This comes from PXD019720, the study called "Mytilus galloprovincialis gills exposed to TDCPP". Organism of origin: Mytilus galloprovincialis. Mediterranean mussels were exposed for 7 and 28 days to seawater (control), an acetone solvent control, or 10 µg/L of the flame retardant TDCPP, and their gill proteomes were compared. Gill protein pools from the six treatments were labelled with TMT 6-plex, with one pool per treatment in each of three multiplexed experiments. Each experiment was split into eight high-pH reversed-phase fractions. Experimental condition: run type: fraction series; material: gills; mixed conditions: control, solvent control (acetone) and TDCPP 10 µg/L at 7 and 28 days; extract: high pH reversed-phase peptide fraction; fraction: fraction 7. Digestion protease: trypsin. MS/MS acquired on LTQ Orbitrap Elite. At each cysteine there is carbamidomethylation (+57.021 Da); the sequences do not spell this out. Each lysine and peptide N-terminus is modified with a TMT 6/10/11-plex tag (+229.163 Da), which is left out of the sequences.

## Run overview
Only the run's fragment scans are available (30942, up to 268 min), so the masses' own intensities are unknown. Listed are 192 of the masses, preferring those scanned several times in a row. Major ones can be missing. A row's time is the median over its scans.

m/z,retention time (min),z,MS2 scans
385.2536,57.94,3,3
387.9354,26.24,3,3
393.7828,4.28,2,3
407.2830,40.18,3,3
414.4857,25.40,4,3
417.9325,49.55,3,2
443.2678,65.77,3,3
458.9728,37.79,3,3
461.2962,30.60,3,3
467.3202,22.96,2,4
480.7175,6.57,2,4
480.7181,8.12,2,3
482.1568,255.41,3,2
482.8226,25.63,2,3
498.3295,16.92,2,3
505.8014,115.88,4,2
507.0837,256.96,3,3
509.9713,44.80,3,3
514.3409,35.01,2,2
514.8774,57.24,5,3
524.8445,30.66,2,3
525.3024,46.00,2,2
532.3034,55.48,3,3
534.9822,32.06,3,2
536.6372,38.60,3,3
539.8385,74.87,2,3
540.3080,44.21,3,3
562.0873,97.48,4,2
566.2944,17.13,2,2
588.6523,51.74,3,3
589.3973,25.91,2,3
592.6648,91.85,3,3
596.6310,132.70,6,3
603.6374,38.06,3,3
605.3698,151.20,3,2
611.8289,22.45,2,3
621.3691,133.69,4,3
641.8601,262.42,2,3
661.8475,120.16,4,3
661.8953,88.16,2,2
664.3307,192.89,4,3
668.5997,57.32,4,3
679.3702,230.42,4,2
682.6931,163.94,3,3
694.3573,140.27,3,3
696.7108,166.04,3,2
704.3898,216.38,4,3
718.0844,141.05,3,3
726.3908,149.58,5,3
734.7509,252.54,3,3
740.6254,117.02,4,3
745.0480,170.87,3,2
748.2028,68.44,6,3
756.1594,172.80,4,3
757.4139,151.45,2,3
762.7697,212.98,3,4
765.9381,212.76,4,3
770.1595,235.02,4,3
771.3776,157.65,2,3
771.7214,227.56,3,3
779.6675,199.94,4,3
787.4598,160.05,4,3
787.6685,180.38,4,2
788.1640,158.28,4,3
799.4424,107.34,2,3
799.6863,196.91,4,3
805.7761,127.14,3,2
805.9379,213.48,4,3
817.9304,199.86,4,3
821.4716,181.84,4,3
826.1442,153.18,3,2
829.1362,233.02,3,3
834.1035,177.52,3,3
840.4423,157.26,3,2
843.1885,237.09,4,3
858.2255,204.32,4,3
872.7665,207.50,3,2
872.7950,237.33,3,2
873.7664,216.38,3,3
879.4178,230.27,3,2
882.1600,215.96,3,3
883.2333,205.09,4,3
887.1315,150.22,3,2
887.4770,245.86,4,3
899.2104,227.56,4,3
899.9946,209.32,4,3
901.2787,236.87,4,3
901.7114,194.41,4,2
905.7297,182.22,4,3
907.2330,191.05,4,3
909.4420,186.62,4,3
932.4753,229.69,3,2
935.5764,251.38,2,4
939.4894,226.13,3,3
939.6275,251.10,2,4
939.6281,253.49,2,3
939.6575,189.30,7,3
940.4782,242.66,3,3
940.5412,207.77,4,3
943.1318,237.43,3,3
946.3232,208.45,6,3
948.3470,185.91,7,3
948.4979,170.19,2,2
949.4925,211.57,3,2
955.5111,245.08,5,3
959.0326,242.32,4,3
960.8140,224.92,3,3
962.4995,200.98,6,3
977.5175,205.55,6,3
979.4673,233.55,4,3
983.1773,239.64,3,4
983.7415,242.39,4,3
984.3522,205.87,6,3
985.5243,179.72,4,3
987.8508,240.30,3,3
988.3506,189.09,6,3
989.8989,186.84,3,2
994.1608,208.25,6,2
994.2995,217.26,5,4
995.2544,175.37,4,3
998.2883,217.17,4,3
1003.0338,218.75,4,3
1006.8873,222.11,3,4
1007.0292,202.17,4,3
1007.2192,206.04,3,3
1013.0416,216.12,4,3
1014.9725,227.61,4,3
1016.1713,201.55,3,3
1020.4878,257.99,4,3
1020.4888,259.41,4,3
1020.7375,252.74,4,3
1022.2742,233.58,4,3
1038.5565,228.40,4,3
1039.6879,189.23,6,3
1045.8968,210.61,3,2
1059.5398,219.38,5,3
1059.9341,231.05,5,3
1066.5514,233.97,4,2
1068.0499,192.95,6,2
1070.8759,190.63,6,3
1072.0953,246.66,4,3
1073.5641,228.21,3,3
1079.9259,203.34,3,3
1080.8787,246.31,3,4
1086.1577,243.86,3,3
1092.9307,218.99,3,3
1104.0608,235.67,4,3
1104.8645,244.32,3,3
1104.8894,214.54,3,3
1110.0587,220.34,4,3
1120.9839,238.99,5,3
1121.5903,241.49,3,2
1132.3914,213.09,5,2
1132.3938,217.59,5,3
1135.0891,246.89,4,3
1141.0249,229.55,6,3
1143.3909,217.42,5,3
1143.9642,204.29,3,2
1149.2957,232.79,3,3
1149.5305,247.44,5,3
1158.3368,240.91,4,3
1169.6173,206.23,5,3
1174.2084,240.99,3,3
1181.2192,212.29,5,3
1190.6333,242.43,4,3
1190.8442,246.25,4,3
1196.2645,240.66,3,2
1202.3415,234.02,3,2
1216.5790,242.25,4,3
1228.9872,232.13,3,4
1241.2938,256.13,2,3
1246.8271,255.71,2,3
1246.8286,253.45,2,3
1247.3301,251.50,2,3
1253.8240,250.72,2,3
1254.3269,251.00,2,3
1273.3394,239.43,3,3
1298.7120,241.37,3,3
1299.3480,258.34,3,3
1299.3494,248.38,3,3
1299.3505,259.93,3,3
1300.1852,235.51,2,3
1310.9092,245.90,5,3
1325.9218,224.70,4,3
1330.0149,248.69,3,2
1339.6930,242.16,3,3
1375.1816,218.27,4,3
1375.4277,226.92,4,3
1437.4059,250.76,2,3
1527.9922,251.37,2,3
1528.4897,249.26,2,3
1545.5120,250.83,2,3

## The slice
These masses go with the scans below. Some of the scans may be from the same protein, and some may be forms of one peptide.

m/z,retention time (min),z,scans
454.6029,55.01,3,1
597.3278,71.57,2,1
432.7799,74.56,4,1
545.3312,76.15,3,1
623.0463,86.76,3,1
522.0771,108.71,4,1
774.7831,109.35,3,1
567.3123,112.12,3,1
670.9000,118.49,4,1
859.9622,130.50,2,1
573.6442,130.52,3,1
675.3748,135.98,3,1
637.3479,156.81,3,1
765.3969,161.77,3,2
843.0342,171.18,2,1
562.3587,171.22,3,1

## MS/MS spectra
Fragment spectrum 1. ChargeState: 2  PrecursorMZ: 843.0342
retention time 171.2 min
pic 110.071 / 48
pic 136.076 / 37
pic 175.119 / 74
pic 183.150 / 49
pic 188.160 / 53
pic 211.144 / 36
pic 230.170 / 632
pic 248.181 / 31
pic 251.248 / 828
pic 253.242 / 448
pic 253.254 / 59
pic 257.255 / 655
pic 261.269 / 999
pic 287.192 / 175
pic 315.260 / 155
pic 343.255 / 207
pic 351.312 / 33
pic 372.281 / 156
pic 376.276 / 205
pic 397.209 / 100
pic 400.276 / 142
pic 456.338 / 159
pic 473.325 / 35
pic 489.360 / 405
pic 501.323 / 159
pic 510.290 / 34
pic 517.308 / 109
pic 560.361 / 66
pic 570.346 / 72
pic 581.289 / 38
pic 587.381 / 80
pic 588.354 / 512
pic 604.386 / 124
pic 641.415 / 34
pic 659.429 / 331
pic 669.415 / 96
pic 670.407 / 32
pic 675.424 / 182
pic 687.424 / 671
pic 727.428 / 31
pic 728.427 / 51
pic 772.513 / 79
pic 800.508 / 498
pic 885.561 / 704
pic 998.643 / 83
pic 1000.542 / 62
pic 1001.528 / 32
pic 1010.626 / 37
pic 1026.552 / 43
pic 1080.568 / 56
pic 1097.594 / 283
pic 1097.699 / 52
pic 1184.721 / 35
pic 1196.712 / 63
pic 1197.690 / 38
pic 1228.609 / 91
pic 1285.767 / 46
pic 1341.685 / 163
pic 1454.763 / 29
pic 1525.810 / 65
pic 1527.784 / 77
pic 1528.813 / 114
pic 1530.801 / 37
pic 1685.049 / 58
Fragment annotation:
885.561,y6
687.424,b5
230.170,cleaved tag
588.354,b4
800.508,b6
489.360,y2
659.429,a5
376.276,y1
675.424,y4
287.192,b1
501.323,b3
372.281,a2
400.276,b2
604.386,y3
397.209,int PIAD
669.415,b5-H2O
998.643,y7
772.513,a6
570.346,b4-H2O
560.361,a4
1196.712,b10
473.325,a3
510.290,int PIADI
Putative IDs:
  GLTSVIPIADIK | secure
Probably co-isolated: IIMPPSALDQLTR/2 at m/z 842.49, with y1 175.119, b2 456.338, y4 517.308, b3 587.381, y9 1000.542, y10 1097.594

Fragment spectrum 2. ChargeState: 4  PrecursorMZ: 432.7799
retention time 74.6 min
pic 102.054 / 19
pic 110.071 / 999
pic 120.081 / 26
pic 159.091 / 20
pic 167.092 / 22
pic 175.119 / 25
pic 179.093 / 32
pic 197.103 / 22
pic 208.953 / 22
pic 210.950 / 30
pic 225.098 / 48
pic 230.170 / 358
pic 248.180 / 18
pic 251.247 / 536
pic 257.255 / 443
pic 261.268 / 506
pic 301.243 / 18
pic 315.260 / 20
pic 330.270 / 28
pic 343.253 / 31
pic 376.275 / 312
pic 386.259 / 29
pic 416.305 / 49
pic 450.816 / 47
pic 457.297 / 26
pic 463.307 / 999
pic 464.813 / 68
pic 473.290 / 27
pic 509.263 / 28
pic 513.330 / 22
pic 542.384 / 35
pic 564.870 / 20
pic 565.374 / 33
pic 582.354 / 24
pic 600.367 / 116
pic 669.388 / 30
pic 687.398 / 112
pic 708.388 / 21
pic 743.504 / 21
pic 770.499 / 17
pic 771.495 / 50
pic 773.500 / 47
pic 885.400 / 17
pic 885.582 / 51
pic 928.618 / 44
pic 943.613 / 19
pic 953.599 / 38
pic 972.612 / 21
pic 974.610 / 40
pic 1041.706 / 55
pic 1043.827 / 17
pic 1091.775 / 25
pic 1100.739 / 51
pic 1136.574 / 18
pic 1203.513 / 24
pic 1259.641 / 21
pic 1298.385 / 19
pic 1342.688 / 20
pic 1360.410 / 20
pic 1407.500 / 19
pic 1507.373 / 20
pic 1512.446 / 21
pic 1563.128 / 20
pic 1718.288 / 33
Fragment annotation:
110.071,H immonium
463.307,y2
230.170,cleaved tag
376.275,y1
600.367,y3
687.398,y4
464.813,b4^2
1041.706,b5
225.098,int SH
928.618,b4
343.253,b1
669.388,y4-H2O
582.354,y3-H2O
197.103,int SH-CO
564.870,b6^2
315.260,a1
102.054,E immonium
Putative IDs:
  LKVELSHSK | secure

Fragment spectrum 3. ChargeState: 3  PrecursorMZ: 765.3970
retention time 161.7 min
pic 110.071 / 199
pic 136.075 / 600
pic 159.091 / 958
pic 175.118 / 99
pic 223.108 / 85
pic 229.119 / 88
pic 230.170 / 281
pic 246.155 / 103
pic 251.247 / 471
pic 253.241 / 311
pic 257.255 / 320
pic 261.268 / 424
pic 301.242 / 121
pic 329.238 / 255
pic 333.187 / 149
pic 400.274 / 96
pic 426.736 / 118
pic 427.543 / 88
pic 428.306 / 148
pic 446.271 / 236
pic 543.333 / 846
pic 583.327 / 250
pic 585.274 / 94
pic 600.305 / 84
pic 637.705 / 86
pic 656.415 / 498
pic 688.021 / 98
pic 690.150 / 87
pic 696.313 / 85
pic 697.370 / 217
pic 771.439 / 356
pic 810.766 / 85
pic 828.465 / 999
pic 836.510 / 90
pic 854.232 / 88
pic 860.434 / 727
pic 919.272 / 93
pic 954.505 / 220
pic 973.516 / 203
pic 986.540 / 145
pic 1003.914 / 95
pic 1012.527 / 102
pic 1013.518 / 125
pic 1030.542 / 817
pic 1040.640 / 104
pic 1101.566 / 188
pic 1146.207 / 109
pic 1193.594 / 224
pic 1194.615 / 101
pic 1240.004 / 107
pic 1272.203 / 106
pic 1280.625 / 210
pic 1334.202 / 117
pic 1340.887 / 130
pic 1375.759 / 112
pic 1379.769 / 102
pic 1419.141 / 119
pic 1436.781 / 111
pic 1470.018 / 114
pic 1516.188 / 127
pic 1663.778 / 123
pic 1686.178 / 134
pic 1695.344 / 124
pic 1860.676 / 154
Fragment annotation:
828.465,b6
159.091,W immonium
543.333,b3
1030.542,y9
860.434,y7
136.075,Y immonium
656.415,b4
771.439,b5
230.170,cleaved tag
329.238,b1
583.327,y5
446.271,y4
1193.594,y10
697.370,y6
1280.625,y11
973.516,y8
110.071,H immonium
1101.566,b8
333.187,y3
428.306,b2
1013.518,y9-NH3
301.242,a1
246.155,y2
1012.527,y9-H2O
175.118,y1
229.119,int DL
Putative IDs:
  VVDLN(deam)GWSYGIYNHISAR | secure

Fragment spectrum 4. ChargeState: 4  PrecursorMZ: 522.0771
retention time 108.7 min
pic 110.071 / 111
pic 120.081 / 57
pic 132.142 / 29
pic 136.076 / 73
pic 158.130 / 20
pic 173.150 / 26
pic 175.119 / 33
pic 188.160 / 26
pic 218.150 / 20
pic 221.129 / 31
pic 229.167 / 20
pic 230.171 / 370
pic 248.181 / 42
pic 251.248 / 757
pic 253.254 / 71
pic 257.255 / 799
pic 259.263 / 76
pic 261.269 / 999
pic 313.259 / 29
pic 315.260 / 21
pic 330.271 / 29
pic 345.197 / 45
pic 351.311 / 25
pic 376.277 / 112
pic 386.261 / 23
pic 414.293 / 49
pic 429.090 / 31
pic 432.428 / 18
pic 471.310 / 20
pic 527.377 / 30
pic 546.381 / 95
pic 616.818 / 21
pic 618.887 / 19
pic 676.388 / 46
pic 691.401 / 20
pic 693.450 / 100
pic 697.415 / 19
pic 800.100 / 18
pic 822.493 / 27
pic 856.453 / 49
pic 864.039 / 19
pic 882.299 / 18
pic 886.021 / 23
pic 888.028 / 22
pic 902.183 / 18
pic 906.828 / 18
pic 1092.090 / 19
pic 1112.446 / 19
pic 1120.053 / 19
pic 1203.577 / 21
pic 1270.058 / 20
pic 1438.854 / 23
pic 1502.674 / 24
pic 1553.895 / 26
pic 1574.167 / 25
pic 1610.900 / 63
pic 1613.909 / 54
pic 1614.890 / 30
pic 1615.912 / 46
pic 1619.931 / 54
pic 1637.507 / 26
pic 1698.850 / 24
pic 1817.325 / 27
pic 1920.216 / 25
Fragment annotation:
230.171,cleaved tag
376.277,y1
693.450,y4
546.381,y3
120.081,F immonium
345.197,b1
822.493,y5
618.887,y7^2
Putative IDs:
  DKFGKEFGIK | probable

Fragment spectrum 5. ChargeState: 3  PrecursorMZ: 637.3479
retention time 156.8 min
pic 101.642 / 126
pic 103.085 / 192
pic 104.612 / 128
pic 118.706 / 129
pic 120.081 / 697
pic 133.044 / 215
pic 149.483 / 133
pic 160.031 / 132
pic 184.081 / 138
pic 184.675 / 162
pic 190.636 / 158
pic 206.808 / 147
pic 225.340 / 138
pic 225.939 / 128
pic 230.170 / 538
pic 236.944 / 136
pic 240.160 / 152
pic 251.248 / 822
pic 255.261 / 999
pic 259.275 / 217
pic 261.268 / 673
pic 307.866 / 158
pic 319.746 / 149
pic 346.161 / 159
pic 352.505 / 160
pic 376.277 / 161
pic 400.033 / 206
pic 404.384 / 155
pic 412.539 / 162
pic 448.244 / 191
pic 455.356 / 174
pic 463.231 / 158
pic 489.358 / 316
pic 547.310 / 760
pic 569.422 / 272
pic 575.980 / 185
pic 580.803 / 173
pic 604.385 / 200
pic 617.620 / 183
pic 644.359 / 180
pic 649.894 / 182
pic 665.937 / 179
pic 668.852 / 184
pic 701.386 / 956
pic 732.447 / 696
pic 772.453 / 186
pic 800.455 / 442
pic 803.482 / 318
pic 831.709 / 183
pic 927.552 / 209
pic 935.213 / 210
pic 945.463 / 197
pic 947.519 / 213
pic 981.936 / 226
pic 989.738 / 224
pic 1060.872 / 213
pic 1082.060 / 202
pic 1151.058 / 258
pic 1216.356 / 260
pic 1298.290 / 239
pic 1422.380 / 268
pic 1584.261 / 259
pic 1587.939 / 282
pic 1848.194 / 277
Fragment annotation:
701.386,b5
547.310,b3
120.081,F immonium
732.447,y5
230.170,cleaved tag
800.455,b6
803.482,y6
489.358,y2
133.044,C(cam) immonium
947.519,b7
604.385,y3
448.244,b2
644.359,b4
376.277,y1
Putative IDs:
  SMVPGVFCAGADLK | secure

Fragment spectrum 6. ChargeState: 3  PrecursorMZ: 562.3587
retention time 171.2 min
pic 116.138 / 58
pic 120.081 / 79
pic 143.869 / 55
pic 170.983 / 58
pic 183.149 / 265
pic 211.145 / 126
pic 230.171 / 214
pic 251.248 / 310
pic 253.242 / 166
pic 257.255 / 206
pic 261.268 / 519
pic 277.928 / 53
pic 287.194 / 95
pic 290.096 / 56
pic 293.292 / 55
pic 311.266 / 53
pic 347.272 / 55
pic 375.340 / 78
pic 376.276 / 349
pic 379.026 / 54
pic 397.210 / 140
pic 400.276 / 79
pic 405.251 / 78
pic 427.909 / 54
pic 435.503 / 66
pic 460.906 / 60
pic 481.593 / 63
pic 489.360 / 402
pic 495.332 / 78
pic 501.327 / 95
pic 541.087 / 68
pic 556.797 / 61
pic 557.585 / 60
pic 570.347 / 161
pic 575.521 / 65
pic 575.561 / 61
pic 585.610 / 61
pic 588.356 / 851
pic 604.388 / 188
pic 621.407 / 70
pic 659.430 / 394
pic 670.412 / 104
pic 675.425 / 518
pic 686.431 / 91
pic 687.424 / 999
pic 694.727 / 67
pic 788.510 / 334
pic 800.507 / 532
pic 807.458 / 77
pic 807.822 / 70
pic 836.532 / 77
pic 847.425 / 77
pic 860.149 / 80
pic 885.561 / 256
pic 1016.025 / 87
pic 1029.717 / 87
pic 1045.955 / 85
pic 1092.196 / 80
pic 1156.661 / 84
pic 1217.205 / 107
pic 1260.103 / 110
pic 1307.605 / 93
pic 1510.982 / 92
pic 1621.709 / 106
Same neutral mass as scan 1, in a different charge state and at about the same time. Shared peaks include scan 1's b4, b5, b6, y1, y2, y3, y4 and y6.
Fragment annotation:
687.424,b5
588.356,b4
800.507,b6
675.425,y4
489.360,y2
659.430,a5
376.276,y1
788.510,y5
183.149,int IP-CO
885.561,y6
230.171,cleaved tag
604.388,y3
570.347,b4-H2O
397.210,int PIAD
211.145,int IP
287.194,b1
501.327,b3
400.276,b2
Putative IDs:
  GLTSVIPIADIK | secure

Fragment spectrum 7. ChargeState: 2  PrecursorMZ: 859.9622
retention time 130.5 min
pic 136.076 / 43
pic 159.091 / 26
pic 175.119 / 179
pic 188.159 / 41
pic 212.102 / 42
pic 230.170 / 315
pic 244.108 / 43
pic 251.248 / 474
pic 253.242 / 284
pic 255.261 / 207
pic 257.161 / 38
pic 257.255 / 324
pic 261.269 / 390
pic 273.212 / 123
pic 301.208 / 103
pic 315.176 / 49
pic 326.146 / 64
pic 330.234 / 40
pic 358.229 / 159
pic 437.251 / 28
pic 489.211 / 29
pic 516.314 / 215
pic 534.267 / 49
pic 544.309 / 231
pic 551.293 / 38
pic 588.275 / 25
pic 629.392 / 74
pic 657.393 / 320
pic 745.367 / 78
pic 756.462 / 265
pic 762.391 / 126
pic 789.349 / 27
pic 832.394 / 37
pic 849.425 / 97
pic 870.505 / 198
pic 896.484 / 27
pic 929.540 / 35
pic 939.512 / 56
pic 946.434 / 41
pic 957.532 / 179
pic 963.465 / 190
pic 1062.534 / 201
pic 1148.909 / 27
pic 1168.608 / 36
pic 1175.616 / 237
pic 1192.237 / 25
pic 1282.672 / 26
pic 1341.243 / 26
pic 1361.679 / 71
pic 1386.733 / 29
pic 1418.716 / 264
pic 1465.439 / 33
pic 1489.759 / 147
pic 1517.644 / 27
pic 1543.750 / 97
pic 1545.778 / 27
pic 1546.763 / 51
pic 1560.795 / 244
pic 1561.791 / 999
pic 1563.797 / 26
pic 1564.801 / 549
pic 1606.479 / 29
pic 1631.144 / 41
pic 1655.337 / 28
Fragment annotation:
657.393,b4
230.170,cleaved tag
756.462,b5
1418.716,y12
1175.616,y10
544.309,b3
516.314,a3
1062.534,y9
870.505,b6
963.465,y8
175.119,y1
957.532,b7
358.229,b2
762.391,y6
273.212,a1
301.208,b1
849.425,y7
745.367,y6-NH3
326.146,int PNN
534.267,y4-NH3
244.108,int GW
136.076,Y immonium
212.102,int PN
946.434,y8-NH3
330.234,a2
257.161,y2-NH3
551.293,y4
832.394,y7-NH3
929.540,a7
489.211,int PNNY
437.251,y3
159.091,W immonium
1282.672,b10
588.275,int PNNYV
Putative IDs:
  AGWLVNSPNNYVR | secure

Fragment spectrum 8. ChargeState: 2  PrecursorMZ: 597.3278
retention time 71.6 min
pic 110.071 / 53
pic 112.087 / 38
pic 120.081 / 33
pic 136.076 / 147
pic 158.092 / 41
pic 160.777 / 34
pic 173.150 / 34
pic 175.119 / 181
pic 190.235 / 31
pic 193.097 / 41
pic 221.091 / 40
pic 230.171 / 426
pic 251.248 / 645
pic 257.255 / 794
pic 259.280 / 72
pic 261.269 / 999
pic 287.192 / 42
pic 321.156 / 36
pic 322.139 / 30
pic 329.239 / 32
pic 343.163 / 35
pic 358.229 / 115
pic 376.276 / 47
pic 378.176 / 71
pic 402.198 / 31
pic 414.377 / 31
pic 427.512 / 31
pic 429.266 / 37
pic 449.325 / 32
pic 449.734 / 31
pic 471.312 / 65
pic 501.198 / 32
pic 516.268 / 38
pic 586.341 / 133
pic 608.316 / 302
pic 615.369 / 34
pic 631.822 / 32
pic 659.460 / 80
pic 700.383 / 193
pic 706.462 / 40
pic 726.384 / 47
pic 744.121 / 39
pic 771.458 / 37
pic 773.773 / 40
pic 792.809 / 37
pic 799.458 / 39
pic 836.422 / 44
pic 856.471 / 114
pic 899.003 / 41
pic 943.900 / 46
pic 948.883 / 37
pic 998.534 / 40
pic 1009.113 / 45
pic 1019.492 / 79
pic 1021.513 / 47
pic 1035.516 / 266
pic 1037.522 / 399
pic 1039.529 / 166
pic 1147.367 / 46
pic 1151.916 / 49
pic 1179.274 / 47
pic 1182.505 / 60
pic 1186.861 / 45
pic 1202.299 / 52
Fragment annotation:
230.171,cleaved tag
608.316,y5
700.383,b4
175.119,y1
136.076,Y immonium
586.341,b3
358.229,b1
856.471,b6
378.176,y3-NH3
471.312,b2
836.422,y7
158.092,y1-NH3
799.458,b5
112.087,R-NH3 immonium
771.458,a5
321.156,y2-NH3
343.163,int LDN
Putative IDs:
  QLDNVGYR | secure

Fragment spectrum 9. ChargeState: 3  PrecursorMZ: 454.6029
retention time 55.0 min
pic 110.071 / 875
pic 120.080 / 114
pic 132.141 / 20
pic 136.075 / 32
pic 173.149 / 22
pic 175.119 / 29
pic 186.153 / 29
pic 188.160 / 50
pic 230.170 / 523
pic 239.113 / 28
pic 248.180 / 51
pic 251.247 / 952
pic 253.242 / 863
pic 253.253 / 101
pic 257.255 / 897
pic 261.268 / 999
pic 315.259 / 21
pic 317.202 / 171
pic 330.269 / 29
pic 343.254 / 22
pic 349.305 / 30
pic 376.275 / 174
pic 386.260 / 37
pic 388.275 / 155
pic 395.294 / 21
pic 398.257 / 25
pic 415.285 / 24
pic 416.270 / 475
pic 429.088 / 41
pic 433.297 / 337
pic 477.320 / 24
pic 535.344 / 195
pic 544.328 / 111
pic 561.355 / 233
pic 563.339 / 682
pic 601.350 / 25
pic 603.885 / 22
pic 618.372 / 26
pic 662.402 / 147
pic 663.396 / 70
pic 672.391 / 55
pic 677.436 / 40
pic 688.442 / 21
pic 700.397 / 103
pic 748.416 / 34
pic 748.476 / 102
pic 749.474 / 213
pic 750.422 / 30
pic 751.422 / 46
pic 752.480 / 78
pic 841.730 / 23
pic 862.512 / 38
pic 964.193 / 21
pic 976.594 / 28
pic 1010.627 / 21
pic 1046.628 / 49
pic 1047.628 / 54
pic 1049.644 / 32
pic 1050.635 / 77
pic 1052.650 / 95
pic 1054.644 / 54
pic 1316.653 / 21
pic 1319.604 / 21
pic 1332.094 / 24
Fragment annotation:
110.071,H immonium
563.339,b3
230.170,cleaved tag
416.270,b2
433.297,y2
561.355,y3
535.344,a3
376.275,y1
317.202,b1
388.275,a2
662.402,y4
120.080,F immonium
544.328,y3-NH3
700.397,b4
398.257,b2-H2O
415.285,y2-H2O
Putative IDs:
  SVFHTQGK | secure

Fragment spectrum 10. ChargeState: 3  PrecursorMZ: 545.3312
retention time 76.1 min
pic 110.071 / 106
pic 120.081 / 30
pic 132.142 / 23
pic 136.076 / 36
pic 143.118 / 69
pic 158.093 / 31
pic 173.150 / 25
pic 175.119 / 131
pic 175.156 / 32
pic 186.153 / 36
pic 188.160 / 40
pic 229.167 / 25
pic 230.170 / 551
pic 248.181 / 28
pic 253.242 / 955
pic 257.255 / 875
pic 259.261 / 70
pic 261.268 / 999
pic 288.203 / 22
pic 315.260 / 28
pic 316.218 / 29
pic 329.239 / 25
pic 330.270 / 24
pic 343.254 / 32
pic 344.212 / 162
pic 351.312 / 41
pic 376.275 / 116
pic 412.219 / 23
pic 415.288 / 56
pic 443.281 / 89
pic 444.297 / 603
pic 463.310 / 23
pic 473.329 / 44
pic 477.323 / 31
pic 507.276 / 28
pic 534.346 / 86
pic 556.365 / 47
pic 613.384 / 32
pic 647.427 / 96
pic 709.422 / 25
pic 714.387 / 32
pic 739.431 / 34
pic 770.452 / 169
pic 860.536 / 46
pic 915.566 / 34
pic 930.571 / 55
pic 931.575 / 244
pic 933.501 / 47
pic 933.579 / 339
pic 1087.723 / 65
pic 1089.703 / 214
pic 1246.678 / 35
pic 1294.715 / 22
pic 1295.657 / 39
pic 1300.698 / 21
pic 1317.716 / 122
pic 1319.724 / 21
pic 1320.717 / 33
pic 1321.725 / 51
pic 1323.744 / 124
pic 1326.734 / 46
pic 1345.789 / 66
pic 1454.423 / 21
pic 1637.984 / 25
Fragment annotation:
230.170,cleaved tag
770.452,y7
344.212,b1
175.119,y1
136.076,Y immonium
158.093,y1-NH3
316.218,a1
507.276,b2
288.203,y2
Putative IDs:
  NYKPSVQAIR | favoured

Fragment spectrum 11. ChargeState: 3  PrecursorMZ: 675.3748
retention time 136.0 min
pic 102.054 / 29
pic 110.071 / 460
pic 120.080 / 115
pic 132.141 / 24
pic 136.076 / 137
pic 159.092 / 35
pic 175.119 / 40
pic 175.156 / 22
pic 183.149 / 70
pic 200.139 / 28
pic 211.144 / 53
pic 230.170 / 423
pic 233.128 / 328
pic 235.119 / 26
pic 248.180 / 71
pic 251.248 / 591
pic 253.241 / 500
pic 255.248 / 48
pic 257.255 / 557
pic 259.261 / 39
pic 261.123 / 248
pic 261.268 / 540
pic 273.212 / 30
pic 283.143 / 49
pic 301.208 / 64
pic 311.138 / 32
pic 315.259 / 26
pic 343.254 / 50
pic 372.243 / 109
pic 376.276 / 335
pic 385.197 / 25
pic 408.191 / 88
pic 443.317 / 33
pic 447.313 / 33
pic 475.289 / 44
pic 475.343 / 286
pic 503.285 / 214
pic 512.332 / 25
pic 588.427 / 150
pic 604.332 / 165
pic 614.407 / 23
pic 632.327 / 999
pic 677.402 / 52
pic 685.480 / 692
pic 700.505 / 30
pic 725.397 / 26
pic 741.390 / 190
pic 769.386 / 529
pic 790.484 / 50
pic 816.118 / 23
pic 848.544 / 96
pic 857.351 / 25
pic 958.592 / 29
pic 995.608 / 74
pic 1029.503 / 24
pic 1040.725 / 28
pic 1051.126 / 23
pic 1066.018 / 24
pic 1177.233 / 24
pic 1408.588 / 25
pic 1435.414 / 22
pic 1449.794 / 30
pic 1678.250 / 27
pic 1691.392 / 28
Fragment annotation:
632.327,b4
685.480,y4
769.386,b5
110.071,H immonium
230.170,cleaved tag
376.276,y1
233.128,int PY-CO
475.343,y2
261.123,int PY
503.285,b3
741.390,a5
604.332,a4
588.427,y3
136.076,Y immonium
120.080,F immonium
372.243,b2
848.544,y5
408.191,int PYF
995.608,y6
183.149,int PI-CO
301.208,b1
211.144,int PI
283.143,int YF-CO
475.289,a3
311.138,int YF
273.212,a1
102.054,E immonium
235.119,int HP
385.197,b5^2
1029.503,b7
Putative IDs:
  AAMEHPYFYPIVK | secure

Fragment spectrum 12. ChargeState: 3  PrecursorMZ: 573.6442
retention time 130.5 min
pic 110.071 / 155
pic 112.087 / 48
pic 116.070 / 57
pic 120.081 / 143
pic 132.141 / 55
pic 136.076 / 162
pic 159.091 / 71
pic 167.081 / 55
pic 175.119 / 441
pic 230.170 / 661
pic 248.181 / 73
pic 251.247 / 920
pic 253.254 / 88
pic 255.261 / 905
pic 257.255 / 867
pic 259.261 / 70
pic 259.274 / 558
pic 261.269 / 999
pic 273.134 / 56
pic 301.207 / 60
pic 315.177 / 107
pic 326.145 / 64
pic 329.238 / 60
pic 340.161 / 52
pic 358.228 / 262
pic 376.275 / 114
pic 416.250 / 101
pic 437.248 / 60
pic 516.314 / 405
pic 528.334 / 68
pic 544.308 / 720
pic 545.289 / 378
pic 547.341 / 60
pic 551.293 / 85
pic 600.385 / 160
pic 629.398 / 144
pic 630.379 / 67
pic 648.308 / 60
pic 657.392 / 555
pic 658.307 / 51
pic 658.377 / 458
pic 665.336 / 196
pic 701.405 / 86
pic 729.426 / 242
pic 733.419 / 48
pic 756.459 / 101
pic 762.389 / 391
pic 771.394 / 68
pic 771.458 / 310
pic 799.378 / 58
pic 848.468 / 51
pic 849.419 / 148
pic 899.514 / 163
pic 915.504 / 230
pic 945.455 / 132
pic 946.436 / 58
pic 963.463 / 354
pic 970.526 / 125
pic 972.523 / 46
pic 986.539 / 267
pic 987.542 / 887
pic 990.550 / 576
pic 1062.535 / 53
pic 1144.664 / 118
The same neutral mass as scan 7, at another charge and at about the same time. The peaks in common include that scan's b5, y1, y3, y4, y6, y7, y8 and y9.
Fragment annotation:
544.308,b3
230.170,cleaved tag
657.392,b4
175.119,y1
516.314,a3
762.389,y6
963.463,y8
358.228,b2
665.336,y5
136.076,Y immonium
849.419,y7
629.398,a4
945.455,y8-H2O
756.459,b5
551.293,y4
159.091,W immonium
326.145,int PNN
648.308,y5-NH3
301.207,b1
437.248,y3
946.436,y8-NH3
1062.535,y9
112.087,R-NH3 immonium
Putative IDs:
  AGWLVNSPNNYVR | secure

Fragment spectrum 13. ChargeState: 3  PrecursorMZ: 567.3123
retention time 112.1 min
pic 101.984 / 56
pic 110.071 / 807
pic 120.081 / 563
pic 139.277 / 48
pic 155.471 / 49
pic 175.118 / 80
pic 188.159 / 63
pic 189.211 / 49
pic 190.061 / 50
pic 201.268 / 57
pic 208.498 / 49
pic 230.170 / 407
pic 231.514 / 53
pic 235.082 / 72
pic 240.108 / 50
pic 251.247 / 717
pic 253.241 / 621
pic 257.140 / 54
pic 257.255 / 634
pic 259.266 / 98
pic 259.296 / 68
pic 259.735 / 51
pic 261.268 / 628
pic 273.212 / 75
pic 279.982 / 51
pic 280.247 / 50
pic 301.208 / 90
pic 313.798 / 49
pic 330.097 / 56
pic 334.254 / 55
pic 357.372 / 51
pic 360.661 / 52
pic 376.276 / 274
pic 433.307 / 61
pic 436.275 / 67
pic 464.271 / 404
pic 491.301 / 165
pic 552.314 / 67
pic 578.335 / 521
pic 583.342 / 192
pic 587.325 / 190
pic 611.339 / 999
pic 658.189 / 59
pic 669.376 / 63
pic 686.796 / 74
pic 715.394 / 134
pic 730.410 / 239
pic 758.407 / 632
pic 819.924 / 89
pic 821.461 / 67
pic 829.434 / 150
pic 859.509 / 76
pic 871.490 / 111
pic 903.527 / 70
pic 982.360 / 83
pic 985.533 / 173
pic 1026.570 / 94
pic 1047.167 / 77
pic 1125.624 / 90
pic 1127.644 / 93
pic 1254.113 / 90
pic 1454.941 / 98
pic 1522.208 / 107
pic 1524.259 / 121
Fragment annotation:
611.339,b3
110.071,H immonium
758.407,b4
120.081,F immonium
578.335,y3
230.170,cleaved tag
464.271,b2
376.276,y1
730.410,a4
583.342,a3
985.533,b6
491.301,y2
829.434,y5
715.394,y4
871.490,b5
301.208,b1
273.212,a1
436.275,a2
Putative IDs:
  AYFFINHSDK | secure

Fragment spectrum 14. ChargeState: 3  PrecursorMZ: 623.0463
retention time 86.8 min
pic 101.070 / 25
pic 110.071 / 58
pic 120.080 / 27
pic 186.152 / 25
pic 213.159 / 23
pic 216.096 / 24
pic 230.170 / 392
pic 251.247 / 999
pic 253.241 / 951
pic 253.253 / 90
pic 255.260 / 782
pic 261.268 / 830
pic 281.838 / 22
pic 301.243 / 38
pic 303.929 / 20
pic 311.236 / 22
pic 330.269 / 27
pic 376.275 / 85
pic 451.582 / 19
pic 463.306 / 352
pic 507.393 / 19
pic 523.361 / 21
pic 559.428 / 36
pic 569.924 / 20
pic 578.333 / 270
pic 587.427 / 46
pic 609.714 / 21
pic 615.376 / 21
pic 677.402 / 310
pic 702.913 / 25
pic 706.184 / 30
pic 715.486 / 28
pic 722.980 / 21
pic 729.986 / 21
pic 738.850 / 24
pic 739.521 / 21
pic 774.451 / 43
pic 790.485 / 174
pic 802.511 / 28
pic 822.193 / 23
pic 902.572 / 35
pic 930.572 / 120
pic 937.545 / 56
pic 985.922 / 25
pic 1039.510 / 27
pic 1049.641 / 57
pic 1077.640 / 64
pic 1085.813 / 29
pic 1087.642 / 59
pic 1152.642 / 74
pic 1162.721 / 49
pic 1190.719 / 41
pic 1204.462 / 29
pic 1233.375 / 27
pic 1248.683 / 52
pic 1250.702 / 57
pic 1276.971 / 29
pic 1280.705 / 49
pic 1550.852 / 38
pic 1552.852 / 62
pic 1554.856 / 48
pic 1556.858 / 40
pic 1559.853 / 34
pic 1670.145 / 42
Fragment annotation:
230.170,cleaved tag
463.306,y2
677.402,y4
578.333,y3
790.485,y5
930.572,b4
376.275,y1
1152.642,y8
1077.640,b5
1049.641,a5
937.545,y6
1280.705,y9
587.427,b1
1190.719,b6
559.428,a1
802.511,b3
715.486,b2
120.080,F immonium
101.070,Q immonium
702.913,b8^2
Putative IDs:
  KQSQFIVDSK | secure

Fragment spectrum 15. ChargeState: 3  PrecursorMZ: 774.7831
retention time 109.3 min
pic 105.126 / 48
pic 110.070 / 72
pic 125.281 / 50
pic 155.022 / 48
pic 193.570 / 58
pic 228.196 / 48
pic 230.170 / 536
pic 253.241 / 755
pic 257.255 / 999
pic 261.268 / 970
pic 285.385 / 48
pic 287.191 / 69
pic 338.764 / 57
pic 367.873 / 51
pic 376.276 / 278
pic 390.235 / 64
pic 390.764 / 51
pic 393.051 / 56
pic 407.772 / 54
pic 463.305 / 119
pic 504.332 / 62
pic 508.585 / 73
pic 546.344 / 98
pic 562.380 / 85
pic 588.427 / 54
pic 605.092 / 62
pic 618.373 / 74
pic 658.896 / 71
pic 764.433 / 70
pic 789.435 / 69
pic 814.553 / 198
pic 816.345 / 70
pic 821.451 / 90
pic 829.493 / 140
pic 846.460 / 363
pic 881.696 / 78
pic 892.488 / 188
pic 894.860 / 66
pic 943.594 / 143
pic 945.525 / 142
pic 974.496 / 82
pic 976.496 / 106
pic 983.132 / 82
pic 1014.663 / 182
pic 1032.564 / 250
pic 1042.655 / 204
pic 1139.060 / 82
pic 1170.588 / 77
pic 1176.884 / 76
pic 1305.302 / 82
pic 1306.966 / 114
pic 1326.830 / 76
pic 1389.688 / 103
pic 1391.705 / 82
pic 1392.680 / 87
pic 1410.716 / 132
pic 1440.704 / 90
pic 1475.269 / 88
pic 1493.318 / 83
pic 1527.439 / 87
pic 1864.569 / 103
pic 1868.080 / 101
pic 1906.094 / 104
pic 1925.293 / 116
Fragment annotation:
230.170,cleaved tag
846.460,y6
376.276,y1
1032.564,y8
1042.655,b5
814.553,b3
1014.663,a5
945.525,y7
1392.680,y11-NH3
1391.705,y11-H2O
618.373,y3
789.435,y5
504.332,y2
407.772,b3^2
Putative IDs:
  KINVEFTSVGGNNQK | secure

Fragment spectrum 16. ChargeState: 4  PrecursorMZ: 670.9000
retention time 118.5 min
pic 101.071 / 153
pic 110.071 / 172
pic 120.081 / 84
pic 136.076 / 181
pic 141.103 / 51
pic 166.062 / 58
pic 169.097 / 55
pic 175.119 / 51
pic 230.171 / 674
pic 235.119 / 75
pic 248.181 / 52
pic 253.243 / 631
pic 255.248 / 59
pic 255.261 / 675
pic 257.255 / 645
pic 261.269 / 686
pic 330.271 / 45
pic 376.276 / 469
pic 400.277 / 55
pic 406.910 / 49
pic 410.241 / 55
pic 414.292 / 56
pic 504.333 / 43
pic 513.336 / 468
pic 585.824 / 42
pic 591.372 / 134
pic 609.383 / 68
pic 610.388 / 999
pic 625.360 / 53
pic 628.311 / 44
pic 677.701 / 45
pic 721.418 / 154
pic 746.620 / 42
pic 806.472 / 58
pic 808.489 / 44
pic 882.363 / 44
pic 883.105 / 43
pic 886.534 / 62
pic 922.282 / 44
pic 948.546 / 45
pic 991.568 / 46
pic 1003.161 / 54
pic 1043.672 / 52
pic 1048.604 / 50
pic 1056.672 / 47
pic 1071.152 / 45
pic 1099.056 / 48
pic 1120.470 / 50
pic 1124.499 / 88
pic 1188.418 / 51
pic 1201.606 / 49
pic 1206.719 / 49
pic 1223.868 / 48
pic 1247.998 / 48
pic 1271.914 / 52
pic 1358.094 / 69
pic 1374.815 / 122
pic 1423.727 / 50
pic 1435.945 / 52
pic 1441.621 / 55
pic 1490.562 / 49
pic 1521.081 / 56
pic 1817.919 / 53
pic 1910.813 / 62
Fragment annotation:
610.388,y3
230.171,cleaved tag
376.276,y1
513.336,y2
136.076,Y immonium
110.071,H immonium
721.418,y4-NH3
101.071,Q immonium
1374.815,b9
400.277,b2
410.241,int PALQ
1043.672,b6
1048.604,y7-NH3
1206.719,b7
948.546,y6-H2O
808.489,b11^2
Putative IDs:
  VATANKYPALQVDLQPHK | probable

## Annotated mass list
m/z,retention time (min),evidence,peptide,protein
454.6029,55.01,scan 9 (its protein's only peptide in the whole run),SVFHTQGK,Calpain-5 (A0A8B6C5I5) (rests on one peptide)
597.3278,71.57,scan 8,QLDNVGYR,Adducin (A0A8B6HF54)
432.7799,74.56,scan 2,LKVELSHSK,RNA-binding protein 4 (A0A8B6F942)
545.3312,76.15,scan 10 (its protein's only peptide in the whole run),NYKPSVQAIR (uncertain),"B box-type domain-containing protein (A0A8B6F9L4), if the peptide is right (rests on one peptide)"
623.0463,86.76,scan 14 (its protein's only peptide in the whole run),KQSQFIVDSK,ODAD1 central coiled coil region domain-containing protein (A0A8B6EZQ0) (rests on one peptide)
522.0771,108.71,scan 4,DKFGKEFGIK,H15 domain-containing protein (A0A8B6DHD7)
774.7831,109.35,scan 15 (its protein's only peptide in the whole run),KINVEFTSVGGNNQK,Nucleolar protein 6 (A0A8B6F0J2) (rests on one peptide)
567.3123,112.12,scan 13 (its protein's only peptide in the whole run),AYFFINHSDK,WW domain-containing protein (A0A8B6GCC4) (rests on one peptide)
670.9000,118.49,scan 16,VATANKYPALQVDLQPHK,H15 domain-containing protein (A0A8B6DHD7)
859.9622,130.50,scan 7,AGWLVNSPNNYVR,Adducin (A0A8B6HF54)
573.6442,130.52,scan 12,AGWLVNSPNNYVR,Adducin (A0A8B6HF54)
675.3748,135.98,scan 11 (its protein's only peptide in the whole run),AAMEHPYFYPIVK,non-specific serine/threonine protein kinase (A0A8B6G6Y8) (rests on one peptide)
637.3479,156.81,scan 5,SMVPGVFCAGADLK,Methylglutaconyl-CoA hydratase (A0A8B6DNE4)
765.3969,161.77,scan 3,VVDLN(deam)GWSYGIYNHISAR,Adducin (A0A8B6HF54)
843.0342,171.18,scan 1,GLTSVIPIADIK,Adducin (A0A8B6HF54)
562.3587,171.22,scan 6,GLTSVIPIADIK,Adducin (A0A8B6HF54)

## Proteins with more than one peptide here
- Scans 1, 3, 6, 7, 8 and 12: 4 peptides of Adducin (MGAL_10B092214, A0A8B6HF54). These scans cover residues 106-117, 141-158, 367-374 and 436-448 of its 956 residues.
- Scans 4 and 16: 2 peptides of H15 domain-containing protein (MGAL_10B093804, A0A8B6DHD7). These scans cover residues 125-134 and 189-206 of its 534 residues.